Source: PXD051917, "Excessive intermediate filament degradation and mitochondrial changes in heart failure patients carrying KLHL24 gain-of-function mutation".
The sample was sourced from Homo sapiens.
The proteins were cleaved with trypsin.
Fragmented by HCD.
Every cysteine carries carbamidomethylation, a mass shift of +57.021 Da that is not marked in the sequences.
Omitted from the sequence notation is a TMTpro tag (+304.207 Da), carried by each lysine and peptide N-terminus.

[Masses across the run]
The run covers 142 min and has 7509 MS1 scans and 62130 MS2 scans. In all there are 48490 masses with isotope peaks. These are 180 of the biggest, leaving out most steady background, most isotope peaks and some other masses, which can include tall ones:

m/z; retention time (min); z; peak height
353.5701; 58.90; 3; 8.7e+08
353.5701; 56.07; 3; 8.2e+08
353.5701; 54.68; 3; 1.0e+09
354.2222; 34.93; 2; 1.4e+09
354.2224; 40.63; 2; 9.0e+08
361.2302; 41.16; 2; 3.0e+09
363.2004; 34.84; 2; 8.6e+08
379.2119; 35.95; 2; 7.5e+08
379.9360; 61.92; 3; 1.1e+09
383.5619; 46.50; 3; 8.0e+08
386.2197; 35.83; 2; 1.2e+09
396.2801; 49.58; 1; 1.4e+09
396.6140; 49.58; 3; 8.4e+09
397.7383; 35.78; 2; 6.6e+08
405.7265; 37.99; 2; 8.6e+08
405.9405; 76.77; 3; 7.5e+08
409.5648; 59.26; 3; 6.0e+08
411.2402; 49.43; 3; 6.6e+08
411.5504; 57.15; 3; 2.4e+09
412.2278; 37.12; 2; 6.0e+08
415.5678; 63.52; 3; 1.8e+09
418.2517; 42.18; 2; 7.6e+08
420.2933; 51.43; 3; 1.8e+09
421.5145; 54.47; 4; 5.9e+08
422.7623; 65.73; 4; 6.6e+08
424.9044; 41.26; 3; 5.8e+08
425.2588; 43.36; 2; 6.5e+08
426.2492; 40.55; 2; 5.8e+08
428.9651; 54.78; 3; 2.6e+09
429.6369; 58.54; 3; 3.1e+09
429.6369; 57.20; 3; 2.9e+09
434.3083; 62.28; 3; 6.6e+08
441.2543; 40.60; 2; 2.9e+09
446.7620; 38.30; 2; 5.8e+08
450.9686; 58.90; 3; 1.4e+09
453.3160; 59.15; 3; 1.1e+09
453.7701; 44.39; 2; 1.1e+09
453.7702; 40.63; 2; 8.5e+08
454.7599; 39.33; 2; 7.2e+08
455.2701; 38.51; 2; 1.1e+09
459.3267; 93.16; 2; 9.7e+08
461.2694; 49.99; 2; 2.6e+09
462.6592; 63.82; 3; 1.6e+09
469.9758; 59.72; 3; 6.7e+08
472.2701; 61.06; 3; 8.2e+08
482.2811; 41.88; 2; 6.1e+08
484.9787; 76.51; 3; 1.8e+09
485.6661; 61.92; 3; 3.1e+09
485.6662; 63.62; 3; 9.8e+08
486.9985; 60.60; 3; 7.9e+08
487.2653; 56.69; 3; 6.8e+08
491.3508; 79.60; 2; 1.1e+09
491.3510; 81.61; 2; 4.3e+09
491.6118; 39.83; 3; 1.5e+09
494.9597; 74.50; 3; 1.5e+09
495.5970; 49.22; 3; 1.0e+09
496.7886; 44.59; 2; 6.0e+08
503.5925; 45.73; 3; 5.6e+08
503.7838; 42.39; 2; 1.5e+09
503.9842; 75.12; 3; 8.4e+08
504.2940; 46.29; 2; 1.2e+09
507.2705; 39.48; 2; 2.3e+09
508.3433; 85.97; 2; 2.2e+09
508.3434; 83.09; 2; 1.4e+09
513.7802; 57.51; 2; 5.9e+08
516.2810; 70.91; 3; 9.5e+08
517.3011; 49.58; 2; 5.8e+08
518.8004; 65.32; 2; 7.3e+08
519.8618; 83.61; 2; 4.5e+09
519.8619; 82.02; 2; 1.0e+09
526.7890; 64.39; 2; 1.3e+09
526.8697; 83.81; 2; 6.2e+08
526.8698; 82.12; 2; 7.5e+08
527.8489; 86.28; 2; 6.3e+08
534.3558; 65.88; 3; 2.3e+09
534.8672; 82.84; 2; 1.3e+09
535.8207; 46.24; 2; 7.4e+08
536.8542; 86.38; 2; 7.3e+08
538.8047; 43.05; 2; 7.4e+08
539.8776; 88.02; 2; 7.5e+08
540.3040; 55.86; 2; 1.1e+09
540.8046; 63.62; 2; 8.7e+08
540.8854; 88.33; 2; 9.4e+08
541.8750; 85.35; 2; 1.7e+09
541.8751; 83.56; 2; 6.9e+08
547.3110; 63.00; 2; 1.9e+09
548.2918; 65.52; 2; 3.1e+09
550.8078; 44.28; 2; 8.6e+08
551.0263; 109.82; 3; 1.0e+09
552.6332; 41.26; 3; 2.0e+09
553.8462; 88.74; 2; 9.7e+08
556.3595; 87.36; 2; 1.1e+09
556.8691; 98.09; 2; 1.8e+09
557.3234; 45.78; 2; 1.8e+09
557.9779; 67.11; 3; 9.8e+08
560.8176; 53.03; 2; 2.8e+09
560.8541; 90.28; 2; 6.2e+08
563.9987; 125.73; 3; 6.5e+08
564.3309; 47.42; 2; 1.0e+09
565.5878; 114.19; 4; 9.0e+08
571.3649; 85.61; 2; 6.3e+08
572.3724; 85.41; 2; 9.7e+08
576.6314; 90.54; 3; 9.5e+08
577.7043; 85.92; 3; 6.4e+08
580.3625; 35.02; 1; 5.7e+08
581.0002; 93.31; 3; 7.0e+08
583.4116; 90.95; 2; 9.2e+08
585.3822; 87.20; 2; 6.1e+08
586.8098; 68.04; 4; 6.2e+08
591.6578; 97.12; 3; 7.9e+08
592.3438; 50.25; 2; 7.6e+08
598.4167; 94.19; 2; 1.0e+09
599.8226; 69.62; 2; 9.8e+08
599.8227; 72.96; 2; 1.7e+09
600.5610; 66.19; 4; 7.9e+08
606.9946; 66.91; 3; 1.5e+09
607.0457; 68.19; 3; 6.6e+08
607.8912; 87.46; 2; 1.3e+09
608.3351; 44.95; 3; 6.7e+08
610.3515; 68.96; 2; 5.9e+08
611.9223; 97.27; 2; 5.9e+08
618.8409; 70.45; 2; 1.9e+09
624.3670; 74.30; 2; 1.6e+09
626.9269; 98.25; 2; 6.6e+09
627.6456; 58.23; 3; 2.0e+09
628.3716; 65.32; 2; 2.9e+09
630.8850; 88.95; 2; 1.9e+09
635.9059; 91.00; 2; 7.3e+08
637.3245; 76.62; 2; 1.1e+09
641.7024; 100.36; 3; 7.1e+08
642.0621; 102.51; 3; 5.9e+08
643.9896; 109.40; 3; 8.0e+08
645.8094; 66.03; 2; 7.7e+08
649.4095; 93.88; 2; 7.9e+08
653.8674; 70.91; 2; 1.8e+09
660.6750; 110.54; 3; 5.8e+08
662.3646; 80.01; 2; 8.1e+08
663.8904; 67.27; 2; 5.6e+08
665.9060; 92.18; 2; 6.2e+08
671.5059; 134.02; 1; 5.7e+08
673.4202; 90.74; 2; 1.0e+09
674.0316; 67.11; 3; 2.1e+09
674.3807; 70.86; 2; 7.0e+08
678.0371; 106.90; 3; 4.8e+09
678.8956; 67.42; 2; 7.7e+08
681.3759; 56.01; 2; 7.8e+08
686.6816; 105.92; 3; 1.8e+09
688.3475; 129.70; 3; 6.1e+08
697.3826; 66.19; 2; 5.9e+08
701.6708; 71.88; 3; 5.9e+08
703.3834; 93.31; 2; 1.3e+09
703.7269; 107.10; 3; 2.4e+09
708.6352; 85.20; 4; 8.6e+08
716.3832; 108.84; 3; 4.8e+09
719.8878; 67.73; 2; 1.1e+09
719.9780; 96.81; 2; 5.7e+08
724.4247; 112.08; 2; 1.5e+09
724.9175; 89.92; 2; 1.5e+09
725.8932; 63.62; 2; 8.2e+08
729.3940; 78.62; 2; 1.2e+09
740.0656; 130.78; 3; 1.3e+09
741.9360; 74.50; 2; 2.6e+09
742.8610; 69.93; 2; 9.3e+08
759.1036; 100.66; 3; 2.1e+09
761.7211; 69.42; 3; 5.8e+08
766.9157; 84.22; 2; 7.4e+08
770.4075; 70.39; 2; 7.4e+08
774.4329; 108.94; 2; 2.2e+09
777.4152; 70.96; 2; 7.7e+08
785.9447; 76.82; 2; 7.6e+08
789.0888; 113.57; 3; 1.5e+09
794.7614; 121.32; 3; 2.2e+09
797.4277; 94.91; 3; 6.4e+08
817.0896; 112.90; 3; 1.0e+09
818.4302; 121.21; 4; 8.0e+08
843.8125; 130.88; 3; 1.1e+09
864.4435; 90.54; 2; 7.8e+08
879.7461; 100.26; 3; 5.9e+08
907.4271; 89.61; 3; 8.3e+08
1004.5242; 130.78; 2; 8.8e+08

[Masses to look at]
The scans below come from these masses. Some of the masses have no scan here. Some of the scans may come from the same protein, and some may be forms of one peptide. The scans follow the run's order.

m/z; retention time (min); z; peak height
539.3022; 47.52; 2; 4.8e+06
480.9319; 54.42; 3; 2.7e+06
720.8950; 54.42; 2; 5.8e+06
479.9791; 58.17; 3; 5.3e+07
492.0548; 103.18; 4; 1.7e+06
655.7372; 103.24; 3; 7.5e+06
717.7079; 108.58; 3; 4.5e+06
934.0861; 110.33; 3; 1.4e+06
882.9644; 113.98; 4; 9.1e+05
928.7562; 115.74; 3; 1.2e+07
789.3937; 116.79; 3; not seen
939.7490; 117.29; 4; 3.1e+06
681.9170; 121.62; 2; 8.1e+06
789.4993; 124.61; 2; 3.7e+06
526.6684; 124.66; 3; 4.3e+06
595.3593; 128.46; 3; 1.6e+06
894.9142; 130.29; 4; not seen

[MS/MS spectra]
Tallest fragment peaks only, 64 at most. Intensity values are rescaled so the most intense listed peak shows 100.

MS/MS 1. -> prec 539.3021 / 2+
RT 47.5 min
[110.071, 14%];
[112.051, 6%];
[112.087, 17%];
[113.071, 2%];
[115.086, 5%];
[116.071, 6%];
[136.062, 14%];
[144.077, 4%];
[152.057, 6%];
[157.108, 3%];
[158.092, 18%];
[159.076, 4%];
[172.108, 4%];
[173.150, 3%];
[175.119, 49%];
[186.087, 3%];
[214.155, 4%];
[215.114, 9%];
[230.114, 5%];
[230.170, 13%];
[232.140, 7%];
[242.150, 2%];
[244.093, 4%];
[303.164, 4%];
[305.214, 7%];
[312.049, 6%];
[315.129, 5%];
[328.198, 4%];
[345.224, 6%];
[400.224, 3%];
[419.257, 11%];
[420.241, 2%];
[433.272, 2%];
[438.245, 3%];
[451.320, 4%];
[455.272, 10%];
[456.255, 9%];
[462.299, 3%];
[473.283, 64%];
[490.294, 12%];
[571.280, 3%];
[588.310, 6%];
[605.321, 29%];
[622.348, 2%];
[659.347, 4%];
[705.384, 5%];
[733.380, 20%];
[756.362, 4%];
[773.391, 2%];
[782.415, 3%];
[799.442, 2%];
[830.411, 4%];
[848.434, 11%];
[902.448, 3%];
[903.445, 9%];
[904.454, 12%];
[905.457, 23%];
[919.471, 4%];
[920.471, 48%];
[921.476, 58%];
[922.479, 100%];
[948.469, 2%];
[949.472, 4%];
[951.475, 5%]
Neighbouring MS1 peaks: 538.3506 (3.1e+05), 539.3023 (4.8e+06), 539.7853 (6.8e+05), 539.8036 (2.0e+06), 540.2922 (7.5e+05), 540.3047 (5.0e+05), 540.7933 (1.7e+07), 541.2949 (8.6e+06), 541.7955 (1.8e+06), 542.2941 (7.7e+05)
Peptide call: NADQLGR - 99%
Protein: Pyroglutamyl-peptidase 1 (PGPEP1, Q9NXJ5)
Annotation:
175.119	y1
232.140	y2
345.224	y3
473.283	y4
588.310	y5
659.347	y6
419.257	b1
490.294	b2
605.321	b3
733.380	b4
157.108	y1-H2O
158.092	y1-NH3
215.114	y2-NH3
328.198	y3-NH3
455.272	y4-H2O
456.255	y4-NH3
571.280	y5-NH3
462.299	a2
705.384	a4
315.129	int. ADQ
112.087	immonium R-NH3
305.214	whole tag

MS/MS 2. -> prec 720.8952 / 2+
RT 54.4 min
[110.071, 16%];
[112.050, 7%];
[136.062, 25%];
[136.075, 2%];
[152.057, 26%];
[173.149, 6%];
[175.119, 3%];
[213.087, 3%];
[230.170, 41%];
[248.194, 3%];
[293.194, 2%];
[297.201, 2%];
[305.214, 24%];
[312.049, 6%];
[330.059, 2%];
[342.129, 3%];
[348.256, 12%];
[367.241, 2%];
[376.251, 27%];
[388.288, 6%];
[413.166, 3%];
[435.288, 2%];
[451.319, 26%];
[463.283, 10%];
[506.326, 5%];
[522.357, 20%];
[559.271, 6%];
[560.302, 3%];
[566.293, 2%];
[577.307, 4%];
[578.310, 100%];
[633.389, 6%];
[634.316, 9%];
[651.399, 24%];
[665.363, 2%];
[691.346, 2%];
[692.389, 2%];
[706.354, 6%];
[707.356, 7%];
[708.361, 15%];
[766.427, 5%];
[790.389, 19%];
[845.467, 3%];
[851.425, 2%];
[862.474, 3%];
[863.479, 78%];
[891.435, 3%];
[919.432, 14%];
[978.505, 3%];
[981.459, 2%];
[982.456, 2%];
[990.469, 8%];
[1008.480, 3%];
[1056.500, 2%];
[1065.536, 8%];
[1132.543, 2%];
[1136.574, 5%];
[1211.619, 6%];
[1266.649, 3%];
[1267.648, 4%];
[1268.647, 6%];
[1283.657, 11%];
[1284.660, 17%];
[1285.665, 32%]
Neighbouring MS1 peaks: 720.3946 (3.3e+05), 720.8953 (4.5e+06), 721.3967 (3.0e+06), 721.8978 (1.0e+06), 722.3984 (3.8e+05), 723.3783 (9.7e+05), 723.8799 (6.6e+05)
Peptide call: ASDPDEAK - 99%
Protein: Protein flightless-1 homolog (FLII, Q13045)
Annotation:
451.319	y1
522.357	y2
651.399	y3
766.427	y4
863.479	y5
978.505	y6
1065.536	y7
376.251	b1
463.283	b2
578.310	b3
790.389	b5
919.432	b6
990.469	b7
633.389	y3-H2O
845.467	y5-H2O
560.302	b3-H2O
348.256	a1
435.288	a2
891.435	a6
213.087	int. DP
342.129	int. PDE
413.166	int. PDEA
305.214	whole tag

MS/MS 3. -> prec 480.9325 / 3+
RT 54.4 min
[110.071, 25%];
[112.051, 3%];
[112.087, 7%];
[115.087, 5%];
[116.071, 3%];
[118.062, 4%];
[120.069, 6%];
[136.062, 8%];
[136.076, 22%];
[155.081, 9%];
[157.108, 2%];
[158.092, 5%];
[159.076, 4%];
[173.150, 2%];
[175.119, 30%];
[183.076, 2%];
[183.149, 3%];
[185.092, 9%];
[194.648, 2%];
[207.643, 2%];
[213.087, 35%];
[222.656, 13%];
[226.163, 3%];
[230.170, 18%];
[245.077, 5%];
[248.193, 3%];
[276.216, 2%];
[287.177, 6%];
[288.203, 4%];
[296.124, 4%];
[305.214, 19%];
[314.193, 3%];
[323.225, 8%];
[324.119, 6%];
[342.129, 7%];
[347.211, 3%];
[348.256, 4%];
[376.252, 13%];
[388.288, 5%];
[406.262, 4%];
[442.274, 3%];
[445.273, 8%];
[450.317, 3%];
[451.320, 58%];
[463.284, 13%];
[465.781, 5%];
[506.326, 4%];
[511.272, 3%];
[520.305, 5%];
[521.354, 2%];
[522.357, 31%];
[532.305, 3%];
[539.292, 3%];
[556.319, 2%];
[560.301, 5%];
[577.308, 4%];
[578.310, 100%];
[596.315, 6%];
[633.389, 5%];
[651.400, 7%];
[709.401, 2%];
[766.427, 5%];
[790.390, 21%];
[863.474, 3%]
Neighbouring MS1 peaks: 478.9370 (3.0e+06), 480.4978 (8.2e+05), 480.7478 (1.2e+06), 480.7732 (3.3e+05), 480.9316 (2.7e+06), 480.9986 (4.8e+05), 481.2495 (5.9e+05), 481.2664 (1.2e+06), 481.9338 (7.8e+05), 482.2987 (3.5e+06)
Same neutral mass as scan 2, in a different charge state and at about the same time. Shared peaks include scan 2's b2, b3, b5, y1, y2, y3, y4 and y5.
Peptide call: ASDPDEAK - 99%
Protein: Protein flightless-1 homolog (FLII, Q13045)
Annotation:
451.320	y1
226.163	y1^2+
522.357	y2
651.400	y3
766.427	y4
863.474	y5
376.252	b1
463.284	b2
578.310	b3
790.390	b5
633.389	y3-H2O
445.273	b2-H2O
560.301	b3-H2O
348.256	a1
185.092	int. DP-CO
213.087	int. DP
245.077	int. DE
324.119	int. PDE-H2O
342.129	int. PDE
305.214	whole tag

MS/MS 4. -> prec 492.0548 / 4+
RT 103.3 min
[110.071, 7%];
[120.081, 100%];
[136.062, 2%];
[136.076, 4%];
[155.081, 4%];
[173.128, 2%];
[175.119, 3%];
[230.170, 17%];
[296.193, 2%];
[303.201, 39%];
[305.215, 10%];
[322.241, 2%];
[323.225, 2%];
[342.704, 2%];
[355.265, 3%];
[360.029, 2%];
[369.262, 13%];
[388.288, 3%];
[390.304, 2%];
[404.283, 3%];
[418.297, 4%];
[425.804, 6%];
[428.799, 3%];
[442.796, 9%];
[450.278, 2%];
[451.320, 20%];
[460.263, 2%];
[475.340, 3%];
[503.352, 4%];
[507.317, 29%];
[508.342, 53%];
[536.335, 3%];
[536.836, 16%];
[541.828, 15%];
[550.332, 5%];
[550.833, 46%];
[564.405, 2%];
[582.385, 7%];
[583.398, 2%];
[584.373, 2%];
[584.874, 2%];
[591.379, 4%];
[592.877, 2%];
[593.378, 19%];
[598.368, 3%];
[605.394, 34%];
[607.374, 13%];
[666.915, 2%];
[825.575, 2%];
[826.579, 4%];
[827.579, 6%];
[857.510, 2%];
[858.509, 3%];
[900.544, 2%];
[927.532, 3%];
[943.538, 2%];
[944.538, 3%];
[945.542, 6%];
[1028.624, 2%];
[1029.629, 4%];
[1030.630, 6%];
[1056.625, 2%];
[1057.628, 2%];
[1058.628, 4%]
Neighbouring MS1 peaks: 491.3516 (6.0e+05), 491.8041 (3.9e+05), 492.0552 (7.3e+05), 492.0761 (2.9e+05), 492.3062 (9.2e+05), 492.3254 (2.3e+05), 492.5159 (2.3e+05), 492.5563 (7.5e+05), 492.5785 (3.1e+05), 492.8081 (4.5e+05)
Peptide call: KFESLFPGK - 99%
Protein: Protein flightless-1 homolog (FLII, Q13045)
Annotation:
451.320	y1
508.342	y2
605.394	y3
303.201	y3^2+
369.262	b1^2+
442.796	b2^2+
507.317	b3^2+
550.833	b4^2+
607.374	b5^2+
541.828	b4-H2O^2+
598.368	b5-H2O^2+
155.081	int. PG
120.081	immonium F
305.215	whole tag

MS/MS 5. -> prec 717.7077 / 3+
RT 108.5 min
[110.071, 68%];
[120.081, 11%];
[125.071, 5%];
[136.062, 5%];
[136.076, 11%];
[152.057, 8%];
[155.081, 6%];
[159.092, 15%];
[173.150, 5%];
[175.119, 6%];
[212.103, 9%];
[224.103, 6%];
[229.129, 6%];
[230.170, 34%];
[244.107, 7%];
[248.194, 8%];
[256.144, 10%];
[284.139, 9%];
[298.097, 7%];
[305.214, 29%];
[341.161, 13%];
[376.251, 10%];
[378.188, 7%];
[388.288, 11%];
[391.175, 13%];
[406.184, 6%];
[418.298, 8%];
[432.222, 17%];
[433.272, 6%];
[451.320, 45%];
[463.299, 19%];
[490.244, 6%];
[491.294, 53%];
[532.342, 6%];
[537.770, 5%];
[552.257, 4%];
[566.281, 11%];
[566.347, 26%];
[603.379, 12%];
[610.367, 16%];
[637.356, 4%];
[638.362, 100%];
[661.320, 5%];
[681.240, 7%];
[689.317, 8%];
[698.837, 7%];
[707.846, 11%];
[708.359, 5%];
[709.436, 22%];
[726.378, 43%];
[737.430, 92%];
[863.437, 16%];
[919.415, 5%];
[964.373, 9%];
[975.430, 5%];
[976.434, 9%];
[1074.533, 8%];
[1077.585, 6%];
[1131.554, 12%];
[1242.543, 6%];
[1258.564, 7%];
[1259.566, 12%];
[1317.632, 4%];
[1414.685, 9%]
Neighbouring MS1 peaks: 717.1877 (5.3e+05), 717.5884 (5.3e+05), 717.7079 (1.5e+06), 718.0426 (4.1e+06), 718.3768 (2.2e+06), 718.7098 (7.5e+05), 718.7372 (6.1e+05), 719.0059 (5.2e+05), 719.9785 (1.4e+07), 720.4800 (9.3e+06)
Peptide call: WFVPWGPNHCDK - 99%
Protein: Protein wntless homolog (WLS, Q5T9L3)
Annotation:
451.320	y1
566.347	y2
726.378	y3
863.437	y4
432.222	y4^2+
1074.533	y6
537.770	y6^2+
1131.554	y7
566.281	y7^2+
1317.632	y8
1414.685	y9
707.846	y9^2+
491.294	b1
638.362	b2
737.430	b3
1077.585	b6
698.837	y9-H2O^2+
463.299	a1
610.367	a2
709.436	a3
155.081	int. GP
212.103	int. PN
244.107	int. WG
256.144	int. PW-CO
284.139	int. PW
298.097	int. HC
341.161	int. PWG
406.184	int. GPNH
552.257	int. PWGPN
689.317	int. PWGPNH
110.071	immonium H
120.081	immonium F
159.092	immonium W
305.214	whole tag

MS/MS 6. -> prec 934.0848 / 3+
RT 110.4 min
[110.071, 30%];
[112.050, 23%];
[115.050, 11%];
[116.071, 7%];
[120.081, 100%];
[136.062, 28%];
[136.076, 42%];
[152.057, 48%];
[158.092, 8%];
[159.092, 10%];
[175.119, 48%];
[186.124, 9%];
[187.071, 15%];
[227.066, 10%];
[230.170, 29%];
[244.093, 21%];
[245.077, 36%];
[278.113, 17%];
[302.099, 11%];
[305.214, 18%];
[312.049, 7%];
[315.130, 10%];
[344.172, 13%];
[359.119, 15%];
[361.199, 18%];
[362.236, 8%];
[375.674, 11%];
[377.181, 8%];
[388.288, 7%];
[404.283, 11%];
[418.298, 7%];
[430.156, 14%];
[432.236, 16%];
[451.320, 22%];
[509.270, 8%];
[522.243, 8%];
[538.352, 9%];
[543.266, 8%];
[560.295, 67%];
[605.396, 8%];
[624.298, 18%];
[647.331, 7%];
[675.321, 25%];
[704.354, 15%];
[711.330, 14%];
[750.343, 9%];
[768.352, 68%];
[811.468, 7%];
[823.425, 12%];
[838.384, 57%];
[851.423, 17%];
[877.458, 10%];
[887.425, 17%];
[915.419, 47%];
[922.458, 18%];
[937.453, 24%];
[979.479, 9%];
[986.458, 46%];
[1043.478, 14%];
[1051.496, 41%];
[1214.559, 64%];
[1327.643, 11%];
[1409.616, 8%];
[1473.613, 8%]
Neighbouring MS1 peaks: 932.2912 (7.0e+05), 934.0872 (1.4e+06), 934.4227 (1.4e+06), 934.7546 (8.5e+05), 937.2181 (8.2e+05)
Peptide call: GM[+15.9949]DSGFAGGEDEIYNVYDQAWR - 99%
Protein: SNW domain-containing protein 1 (SNW1, Q13573)
Annotation:
175.119	y1
361.199	y2
432.236	y3
560.295	y4
675.321	y5
838.384	y6
937.453	y7
1051.496	y8
1214.559	y9
1327.643	y10
362.236	b1
509.270	b2
624.298	b3
711.330	b4
768.352	b5
915.419	b6
986.458	b7
1043.478	b8
1473.613	b12
158.092	y1-NH3
344.172	y2-NH3
543.266	y4-NH3
647.331	b4-CH4SO
704.354	b5-CH4SO
750.343	b5-H2O
851.423	b6-CH4SO
922.458	b7-CH4SO
979.479	b8-CH4SO
1409.616	b12-CH4SO
887.425	a6
115.050	int. GG
187.071	int. GE
227.066	int. ED-H2O
244.093	int. DQ
245.077	int. ED
278.113	int. YN
302.099	int. GED
315.130	int. DQA
359.119	int. GGED
377.181	int. YNV
120.081	immonium F
136.076	immonium Y
159.092	immonium W
305.214	whole tag

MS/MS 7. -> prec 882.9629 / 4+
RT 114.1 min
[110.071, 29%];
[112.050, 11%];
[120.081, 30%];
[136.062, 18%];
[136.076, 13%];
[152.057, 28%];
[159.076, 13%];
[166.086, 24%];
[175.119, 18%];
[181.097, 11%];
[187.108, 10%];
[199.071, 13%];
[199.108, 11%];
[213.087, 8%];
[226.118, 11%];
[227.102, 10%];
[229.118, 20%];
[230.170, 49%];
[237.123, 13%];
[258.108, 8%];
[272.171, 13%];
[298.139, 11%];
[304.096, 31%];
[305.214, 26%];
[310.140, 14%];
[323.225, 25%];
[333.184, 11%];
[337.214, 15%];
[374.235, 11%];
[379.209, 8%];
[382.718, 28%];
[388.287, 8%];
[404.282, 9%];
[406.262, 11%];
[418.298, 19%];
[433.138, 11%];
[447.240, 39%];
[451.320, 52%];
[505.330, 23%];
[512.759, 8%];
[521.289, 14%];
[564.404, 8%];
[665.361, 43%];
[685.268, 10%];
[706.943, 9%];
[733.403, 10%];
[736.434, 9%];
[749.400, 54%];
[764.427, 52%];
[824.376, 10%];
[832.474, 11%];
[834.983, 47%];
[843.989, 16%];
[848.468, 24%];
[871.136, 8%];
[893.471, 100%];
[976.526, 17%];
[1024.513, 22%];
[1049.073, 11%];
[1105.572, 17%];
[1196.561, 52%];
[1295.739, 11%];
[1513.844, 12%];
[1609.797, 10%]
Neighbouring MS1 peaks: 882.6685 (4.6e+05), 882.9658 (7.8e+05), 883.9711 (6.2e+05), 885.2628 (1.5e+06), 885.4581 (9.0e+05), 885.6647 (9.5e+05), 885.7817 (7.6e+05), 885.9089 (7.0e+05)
Peptide call: IESDVQEPTEPEDDLDIMLGN[+0.9840]KK - 50%
Protein: Eukaryotic translation initiation factor 2 subunit 2 (EIF2S2, P20042), if the peptide is right
Annotation:
451.320	y1
706.943	y7^2+
1049.073	y13^2+
418.298	b1
749.400	b4
848.468	b5
976.526	b6
1105.572	b7
305.214	whole tag

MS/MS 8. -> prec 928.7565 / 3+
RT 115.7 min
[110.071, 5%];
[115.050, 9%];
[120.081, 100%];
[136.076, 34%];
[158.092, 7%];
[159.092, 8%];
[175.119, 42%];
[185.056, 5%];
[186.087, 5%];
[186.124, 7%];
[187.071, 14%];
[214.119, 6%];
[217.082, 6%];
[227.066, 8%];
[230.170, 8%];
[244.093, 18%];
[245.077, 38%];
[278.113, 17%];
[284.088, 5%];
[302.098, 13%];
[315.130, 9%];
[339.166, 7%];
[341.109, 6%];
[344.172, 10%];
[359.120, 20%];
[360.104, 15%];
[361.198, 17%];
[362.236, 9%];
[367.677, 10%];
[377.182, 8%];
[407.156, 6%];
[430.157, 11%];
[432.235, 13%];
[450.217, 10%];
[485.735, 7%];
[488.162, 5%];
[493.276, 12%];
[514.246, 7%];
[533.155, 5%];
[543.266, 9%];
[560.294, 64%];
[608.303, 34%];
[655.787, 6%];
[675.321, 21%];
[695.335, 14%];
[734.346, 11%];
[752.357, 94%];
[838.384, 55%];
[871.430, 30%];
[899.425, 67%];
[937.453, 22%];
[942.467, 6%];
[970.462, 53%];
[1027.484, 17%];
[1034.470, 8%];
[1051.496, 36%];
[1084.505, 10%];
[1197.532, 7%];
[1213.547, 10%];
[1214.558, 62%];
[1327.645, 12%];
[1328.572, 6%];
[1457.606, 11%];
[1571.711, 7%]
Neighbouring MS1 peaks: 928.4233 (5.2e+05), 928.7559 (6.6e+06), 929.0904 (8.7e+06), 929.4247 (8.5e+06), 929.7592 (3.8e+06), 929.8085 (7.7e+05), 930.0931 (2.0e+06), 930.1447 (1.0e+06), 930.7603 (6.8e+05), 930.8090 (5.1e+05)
Relative to scan 6, this peptide measures about 15.98 Da lighter. Recurring here: that scan's y3, y4, y5, y6, y7, y8, y9 and y10. Moved by the same mass: scan 6's b2 to 493.276, b3 to 608.303, b4 to 695.335, b5 to 752.357, b6 to 899.425.
Peptide call: GMDSGFAGGEDEIYNVYDQAWR - 99%
Protein: SNW domain-containing protein 1 (SNW1, Q13573)
Annotation:
175.119	y1
361.198	y2
432.235	y3
560.294	y4
675.321	y5
838.384	y6
937.453	y7
1051.496	y8
1214.558	y9
1327.645	y10
1571.711	y12
362.236	b1
493.276	b2
608.303	b3
695.335	b4
752.357	b5
899.425	b6
970.462	b7
1027.484	b8
1084.505	b9
1213.547	b10
1328.572	b11
1457.606	b12
158.092	y1-NH3
344.172	y2-NH3
543.266	y4-NH3
1034.470	y8-NH3
1197.532	y9-NH3
734.346	b5-H2O
871.430	a6
942.467	a7
115.050	int. GG
186.087	int. AGG
186.124	int. NV-CO
187.071	int. GE
214.119	int. NV
217.082	int. ED-CO
227.066	int. ED-H2O
244.093	int. DQ
245.077	int. ED
278.113	int. YN
284.088	int. GED-H2O
302.098	int. GED
315.130	int. DQA
359.120	int. GGED
377.182	int. YNV
407.156	int. YDQ
120.081	immonium F
136.076	immonium Y
159.092	immonium W

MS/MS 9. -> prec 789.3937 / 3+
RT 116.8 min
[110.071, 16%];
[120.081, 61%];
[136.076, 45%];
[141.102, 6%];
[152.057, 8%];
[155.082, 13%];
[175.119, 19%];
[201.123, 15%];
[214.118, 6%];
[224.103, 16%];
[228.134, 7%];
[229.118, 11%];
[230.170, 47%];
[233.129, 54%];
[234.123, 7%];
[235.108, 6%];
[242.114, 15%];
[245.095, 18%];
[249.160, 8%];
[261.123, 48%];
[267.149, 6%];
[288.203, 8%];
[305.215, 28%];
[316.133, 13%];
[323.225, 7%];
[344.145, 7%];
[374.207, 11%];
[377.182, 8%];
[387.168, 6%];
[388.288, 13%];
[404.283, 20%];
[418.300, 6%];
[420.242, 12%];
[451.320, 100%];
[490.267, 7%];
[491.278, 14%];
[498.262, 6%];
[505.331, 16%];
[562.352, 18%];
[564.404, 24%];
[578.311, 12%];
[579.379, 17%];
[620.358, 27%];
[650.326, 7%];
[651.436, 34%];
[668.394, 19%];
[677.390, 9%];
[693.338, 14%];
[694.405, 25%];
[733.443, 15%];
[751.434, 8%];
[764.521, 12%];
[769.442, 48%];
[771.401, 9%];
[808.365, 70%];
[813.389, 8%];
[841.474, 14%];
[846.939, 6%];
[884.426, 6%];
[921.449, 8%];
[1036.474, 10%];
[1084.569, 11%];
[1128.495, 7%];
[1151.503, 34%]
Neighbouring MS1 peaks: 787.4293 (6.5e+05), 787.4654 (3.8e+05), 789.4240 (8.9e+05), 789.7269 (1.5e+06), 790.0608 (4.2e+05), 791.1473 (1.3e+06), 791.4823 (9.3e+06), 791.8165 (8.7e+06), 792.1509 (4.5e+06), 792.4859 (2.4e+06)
Peptide call: DASDDLDDLNFFN[+0.9840]QK - 99%
Protein: Eukaryotic translation initiation factor 2 subunit 2 (EIF2S2, P20042)
Annotation:
451.320	y1
579.379	y2
694.405	y3
841.474	y4
420.242	b1
491.278	b2
578.311	b3
693.338	b4
808.365	b5
921.449	b6
1036.474	b7
1151.503	b8
562.352	y2-NH3
771.401	y10-NH3^2+
344.145	int. DDL
120.081	immonium F
305.215	whole tag

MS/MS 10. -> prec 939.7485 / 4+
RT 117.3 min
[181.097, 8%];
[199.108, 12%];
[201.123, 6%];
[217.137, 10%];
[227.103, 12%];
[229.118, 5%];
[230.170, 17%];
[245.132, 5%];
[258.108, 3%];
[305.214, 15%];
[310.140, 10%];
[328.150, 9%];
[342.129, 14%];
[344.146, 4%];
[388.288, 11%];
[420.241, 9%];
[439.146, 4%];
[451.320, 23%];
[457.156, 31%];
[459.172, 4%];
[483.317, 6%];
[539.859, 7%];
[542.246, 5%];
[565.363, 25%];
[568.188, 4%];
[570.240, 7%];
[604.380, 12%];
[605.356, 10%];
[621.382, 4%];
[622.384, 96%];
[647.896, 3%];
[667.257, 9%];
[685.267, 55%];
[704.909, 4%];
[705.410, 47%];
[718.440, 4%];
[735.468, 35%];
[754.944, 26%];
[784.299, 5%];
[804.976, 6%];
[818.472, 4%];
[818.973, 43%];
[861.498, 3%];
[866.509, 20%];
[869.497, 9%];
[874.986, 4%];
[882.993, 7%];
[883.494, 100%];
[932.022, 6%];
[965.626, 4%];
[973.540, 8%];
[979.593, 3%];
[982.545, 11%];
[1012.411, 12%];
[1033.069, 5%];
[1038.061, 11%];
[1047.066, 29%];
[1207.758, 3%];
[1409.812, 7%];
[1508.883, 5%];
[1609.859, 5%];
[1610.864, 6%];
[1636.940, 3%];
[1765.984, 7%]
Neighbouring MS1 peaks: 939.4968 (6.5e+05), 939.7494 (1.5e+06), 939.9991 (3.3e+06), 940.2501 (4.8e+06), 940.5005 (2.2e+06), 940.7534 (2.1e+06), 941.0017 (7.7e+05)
Peptide call: DLKIESDVQEPTEPEDDLDIMLGNK - 99%
Protein: Eukaryotic translation initiation factor 2 subunit 2 (EIF2S2, P20042)
Annotation:
451.320	y1
565.363	y2
622.384	y3
735.468	y4
866.509	y5
979.593	y6
420.241	b1
965.626	b3
483.317	b3^2+
539.859	b4^2+
1207.758	b5
604.380	b5^2+
647.896	b6^2+
1409.812	b7
705.410	b7^2+
1508.883	b8
754.944	b8^2+
1636.940	b9
818.973	b9^2+
1765.984	b10
883.494	b10^2+
932.022	b11^2+
982.545	b12^2+
1047.066	b13^2+
605.356	y3-NH3
718.440	y4-NH3
874.986	b10-NH3^2+
973.540	b12-H2O^2+
1038.061	b13-H2O^2+
181.097	int. PT-H2O
199.108	int. PT
201.123	int. DL-CO
217.137	int. IM-CO
227.103	int. EP
229.118	int. DL
245.132	int. IM
258.108	int. QE
310.140	int. EPT-H2O
328.150	int. EPT
342.129	int. PED
344.146	int. DDL
457.156	int. PEDD
459.172	int. DDLD
570.240	int. PEDDL
685.267	int. PEDDLD
305.214	whole tag

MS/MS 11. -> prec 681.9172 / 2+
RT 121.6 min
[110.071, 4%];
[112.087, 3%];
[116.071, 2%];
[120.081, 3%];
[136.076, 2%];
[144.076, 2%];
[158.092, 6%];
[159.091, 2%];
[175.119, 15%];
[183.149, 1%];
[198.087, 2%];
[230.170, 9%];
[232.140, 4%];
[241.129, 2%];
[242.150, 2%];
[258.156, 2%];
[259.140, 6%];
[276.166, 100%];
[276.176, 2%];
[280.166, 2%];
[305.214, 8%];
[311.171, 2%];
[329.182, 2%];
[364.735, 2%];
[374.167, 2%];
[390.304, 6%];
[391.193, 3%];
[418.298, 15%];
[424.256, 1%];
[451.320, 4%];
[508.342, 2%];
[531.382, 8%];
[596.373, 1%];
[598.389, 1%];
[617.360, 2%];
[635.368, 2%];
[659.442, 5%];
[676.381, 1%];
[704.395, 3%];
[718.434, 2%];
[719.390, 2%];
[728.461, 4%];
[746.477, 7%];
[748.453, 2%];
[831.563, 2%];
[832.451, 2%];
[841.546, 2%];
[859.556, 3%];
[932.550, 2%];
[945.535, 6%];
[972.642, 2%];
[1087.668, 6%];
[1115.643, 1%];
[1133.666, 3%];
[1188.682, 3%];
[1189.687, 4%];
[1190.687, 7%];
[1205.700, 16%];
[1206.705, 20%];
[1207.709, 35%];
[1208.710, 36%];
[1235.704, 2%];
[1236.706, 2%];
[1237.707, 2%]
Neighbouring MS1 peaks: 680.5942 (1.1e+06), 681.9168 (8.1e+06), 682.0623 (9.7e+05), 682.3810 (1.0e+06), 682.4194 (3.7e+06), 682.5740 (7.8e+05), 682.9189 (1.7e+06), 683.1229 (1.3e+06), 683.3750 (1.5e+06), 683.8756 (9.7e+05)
Peptide call: LLQSLLDTR - 99%
Protein: Protein flightless-1 homolog (FLII, Q13045)
Annotation:
175.119	y1
276.166	y2
391.193	y3
617.360	y5
704.395	y6
832.451	y7
945.535	y8
418.298	b1
531.382	b2
659.442	b3
746.477	b4
859.556	b5
972.642	b6
1087.668	b7
158.092	y1-NH3
258.156	y2-H2O
259.140	y2-NH3
374.167	y3-NH3
728.461	b4-H2O
841.546	b5-H2O
390.304	a1
831.563	a5
242.150	int. LQ
311.171	int. LQS-H2O
329.182	int. LQS
112.087	immonium R-NH3
305.214	whole tag

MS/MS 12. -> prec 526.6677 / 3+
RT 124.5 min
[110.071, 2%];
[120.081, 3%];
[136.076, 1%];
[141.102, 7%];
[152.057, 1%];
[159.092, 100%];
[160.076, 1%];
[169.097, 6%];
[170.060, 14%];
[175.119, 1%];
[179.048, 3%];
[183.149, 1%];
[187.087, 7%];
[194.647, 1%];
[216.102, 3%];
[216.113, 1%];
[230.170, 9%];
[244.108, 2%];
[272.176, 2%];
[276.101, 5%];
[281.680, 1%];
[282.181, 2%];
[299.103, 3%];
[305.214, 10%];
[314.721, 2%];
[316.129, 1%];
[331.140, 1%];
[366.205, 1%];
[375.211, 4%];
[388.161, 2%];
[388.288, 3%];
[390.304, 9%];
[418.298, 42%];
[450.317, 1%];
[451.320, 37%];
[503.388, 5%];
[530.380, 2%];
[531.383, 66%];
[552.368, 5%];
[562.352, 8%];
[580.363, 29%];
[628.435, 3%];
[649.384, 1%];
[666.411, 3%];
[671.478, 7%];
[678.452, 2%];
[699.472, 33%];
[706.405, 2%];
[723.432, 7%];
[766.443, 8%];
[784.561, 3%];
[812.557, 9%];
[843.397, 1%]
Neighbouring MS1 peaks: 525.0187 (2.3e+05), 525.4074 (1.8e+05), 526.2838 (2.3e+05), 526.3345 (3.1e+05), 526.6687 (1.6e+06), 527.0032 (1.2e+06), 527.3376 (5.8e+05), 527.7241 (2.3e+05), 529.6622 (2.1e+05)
Peptide call: LIPALWEK - 99%
Protein: Pyroglutamyl-peptidase 1 (PGPEP1, Q9NXJ5)
Annotation:
451.320	y1
580.363	y2
766.443	y3
418.298	b1
531.383	b2
628.435	b3
699.472	b4
812.557	b5
562.352	y2-H2O
281.680	y2-H2O^2+
375.211	y3-NH3^2+
390.304	a1
503.388	a2
671.478	a4
784.561	a5
141.102	int. PA-CO
169.097	int. PA
282.181	int. IPA
316.129	int. WE
159.092	immonium W
305.214	whole tag

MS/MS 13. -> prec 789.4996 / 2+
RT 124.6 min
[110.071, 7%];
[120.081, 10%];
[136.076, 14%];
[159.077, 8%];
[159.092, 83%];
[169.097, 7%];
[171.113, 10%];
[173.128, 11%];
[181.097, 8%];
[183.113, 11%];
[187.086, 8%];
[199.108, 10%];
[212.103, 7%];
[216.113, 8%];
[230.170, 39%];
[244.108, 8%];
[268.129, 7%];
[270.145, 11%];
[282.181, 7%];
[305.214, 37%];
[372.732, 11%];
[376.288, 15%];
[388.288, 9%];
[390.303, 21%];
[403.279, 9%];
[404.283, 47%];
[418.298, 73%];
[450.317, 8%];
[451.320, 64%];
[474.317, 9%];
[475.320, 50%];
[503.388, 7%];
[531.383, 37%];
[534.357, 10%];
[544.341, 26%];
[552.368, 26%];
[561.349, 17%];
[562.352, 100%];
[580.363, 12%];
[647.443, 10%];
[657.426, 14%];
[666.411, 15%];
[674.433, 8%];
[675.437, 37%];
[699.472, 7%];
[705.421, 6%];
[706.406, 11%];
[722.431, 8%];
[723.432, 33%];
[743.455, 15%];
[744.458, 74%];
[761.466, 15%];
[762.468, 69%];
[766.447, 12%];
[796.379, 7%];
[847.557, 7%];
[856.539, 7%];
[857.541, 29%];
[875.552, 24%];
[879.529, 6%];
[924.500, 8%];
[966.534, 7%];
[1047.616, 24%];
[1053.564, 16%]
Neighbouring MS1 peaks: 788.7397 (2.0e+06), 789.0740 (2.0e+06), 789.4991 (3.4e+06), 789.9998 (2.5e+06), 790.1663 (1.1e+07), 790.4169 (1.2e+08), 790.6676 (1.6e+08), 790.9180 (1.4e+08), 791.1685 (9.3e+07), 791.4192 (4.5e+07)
Same neutral mass as scan 12, at another charge and at about the same time. Shared peaks include that scan's b1, b2, b4, y1, y2 and y3.
Peptide call: LIPALWEK - 99%
Protein: Pyroglutamyl-peptidase 1 (PGPEP1, Q9NXJ5)
Annotation:
451.320	y1
580.363	y2
766.447	y3
879.529	y4
1047.616	y6
418.298	b1
531.383	b2
699.472	b4
562.352	y2-H2O
390.303	a1
503.388	a2
282.181	int. IPA
159.092	immonium W
305.214	whole tag

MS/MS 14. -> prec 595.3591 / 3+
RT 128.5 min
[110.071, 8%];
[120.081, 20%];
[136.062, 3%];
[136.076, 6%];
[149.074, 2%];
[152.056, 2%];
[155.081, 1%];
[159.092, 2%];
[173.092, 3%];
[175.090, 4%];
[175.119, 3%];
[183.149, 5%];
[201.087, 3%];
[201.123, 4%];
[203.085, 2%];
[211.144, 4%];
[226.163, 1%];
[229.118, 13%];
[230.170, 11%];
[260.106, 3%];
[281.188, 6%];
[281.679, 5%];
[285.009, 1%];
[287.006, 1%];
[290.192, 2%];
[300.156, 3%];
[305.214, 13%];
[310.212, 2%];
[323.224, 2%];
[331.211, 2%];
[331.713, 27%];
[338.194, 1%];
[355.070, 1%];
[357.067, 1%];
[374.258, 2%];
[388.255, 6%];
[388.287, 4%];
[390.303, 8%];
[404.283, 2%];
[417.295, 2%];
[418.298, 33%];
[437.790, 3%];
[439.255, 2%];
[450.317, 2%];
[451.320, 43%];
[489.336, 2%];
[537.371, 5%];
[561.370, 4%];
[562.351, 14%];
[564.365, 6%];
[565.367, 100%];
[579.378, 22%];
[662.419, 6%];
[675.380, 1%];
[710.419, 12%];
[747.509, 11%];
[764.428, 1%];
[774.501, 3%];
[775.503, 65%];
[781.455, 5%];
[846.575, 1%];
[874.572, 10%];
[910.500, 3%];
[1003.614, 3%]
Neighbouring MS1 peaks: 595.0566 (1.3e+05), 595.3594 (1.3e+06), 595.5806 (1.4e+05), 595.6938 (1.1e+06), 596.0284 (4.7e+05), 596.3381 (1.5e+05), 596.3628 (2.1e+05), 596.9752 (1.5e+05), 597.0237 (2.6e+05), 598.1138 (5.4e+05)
Peptide call: LFPIVEAMQK - 99%
Protein: Xyloside xylosyltransferase 1 (XXYLT1, Q8NBI6)
Annotation:
451.320	y1
226.163	y1^2+
579.378	y2
290.192	y2^2+
710.419	y3
781.455	y4
910.500	y5
418.298	b1
565.367	b2
662.419	b3
775.503	b4
874.572	b5
1003.614	b6
561.370	y2-H2O
562.351	y2-NH3
281.679	y2-NH3^2+
764.428	y4-NH3
675.380	y9-NH3^2+
390.303	a1
537.371	a2
747.509	a4
846.575	a5
173.092	int. EA-CO
175.090	int. AM-CO
183.149	int. PI-CO
201.087	int. EA
201.123	int. VE-CO
203.085	int. AM
211.144	int. PI
229.118	int. VE
260.106	int. MQ
300.156	int. VEA
310.212	int. PIV
439.255	int. PIVE
120.081	immonium F
305.214	whole tag

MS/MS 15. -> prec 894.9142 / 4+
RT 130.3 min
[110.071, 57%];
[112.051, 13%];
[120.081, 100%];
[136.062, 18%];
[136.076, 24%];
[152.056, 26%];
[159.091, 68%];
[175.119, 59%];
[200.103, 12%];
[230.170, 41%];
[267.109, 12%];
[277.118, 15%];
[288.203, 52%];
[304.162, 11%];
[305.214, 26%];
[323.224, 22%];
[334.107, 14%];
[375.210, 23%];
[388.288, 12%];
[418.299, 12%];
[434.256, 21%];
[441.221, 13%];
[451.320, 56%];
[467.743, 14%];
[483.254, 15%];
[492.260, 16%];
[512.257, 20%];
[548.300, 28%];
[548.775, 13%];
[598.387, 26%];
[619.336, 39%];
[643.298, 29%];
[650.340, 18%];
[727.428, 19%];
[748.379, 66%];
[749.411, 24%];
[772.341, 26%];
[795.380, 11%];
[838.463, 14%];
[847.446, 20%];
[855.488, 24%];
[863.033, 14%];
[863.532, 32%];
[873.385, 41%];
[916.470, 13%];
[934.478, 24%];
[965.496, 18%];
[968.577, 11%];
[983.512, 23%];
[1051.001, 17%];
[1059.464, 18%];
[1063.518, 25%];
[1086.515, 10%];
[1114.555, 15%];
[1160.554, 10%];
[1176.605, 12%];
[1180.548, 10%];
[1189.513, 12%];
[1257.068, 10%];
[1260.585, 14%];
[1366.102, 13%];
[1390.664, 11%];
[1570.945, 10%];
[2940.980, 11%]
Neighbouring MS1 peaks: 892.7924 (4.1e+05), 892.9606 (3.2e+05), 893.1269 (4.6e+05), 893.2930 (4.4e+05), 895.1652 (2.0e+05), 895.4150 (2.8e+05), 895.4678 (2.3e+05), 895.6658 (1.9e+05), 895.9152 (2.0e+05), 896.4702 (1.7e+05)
Peptide call: ENAEVSMDVSLAYRDDAFAEWTEMAHER - 99%
Protein: Protein wntless homolog (WLS, Q5T9L3)
Annotation:
175.119	y1
304.162	y2
441.221	y3
512.257	y4
643.298	y5
772.341	y6
873.385	y7
1059.464	y8
434.256	b1
548.300	b2
619.336	b3
748.379	b4
847.446	b5
934.478	b6
1180.548	b8
916.470	b6-H2O
267.109	int. HE
334.107	int. SMD
110.071	immonium H
120.081	immonium F
136.076	immonium Y
159.091	immonium W
305.214	whole tag
Probable co-eluting peptide: GSSNVFSMFEQAQIQEFK [z=3] - y1 451.320, y2 598.387, b4 650.340, y3 727.428, b5 749.411, y4 855.488, y5 968.577, b7 983.512, b8 1114.555, b10 1390.664

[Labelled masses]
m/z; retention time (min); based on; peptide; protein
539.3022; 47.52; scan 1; NADQLGR; PGPEP1
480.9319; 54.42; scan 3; ASDPDEAK; FLII
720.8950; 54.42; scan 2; ASDPDEAK; FLII
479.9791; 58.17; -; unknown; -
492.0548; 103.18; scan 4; KFESLFPGK; FLII
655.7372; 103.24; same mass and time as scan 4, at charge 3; KFESLFPGK; FLII
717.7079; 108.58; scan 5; WFVPWGPNHCDK; WLS
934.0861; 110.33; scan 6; GM[+15.9949]DSGFAGGEDEIYNVYDQAWR; SNW1
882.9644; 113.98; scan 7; IESDVQEPTEPEDDLDIMLGN[+0.9840]KK (uncertain); EIF2S2, if the peptide is right
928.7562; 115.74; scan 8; GMDSGFAGGEDEIYNVYDQAWR; SNW1
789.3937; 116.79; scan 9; DASDDLDDLNFFN[+0.9840]QK; EIF2S2
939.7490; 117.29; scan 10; DLKIESDVQEPTEPEDDLDIMLGNK; EIF2S2
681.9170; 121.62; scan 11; LLQSLLDTR; FLII
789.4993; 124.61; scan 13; LIPALWEK; PGPEP1
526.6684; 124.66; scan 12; LIPALWEK; PGPEP1
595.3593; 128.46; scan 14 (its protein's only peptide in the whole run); LFPIVEAMQK; XXYLT1 (rests on one peptide)
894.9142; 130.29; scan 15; ENAEVSMDVSLAYRDDAFAEWTEMAHER; WLS

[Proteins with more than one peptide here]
- Scans 1, 12 and 13: 2 peptides of Pyroglutamyl-peptidase 1 (PGPEP1, Q9NXJ5). These scans cover residues 57-64 and 177-183 of its 209 residues.
- Scans 2, 3, 4 and 11: 3 peptides of Protein flightless-1 homolog (FLII, Q13045). These scans cover residues 765-773, 1007-1015 and 1108-1115 of its 1269 residues.
- Scans 5 and 15: 2 peptides of Protein wntless homolog (WLS, Q5T9L3). These scans cover residues 62-73 and 128-155 of its 541 residues.
- Scans 9 and 10: 2 peptides of Eukaryotic translation initiation factor 2 subunit 2 (EIF2S2, P20042). These scans cover residues 65-79 and 100-124 of its 333 residues. Scan 7 may belong here too.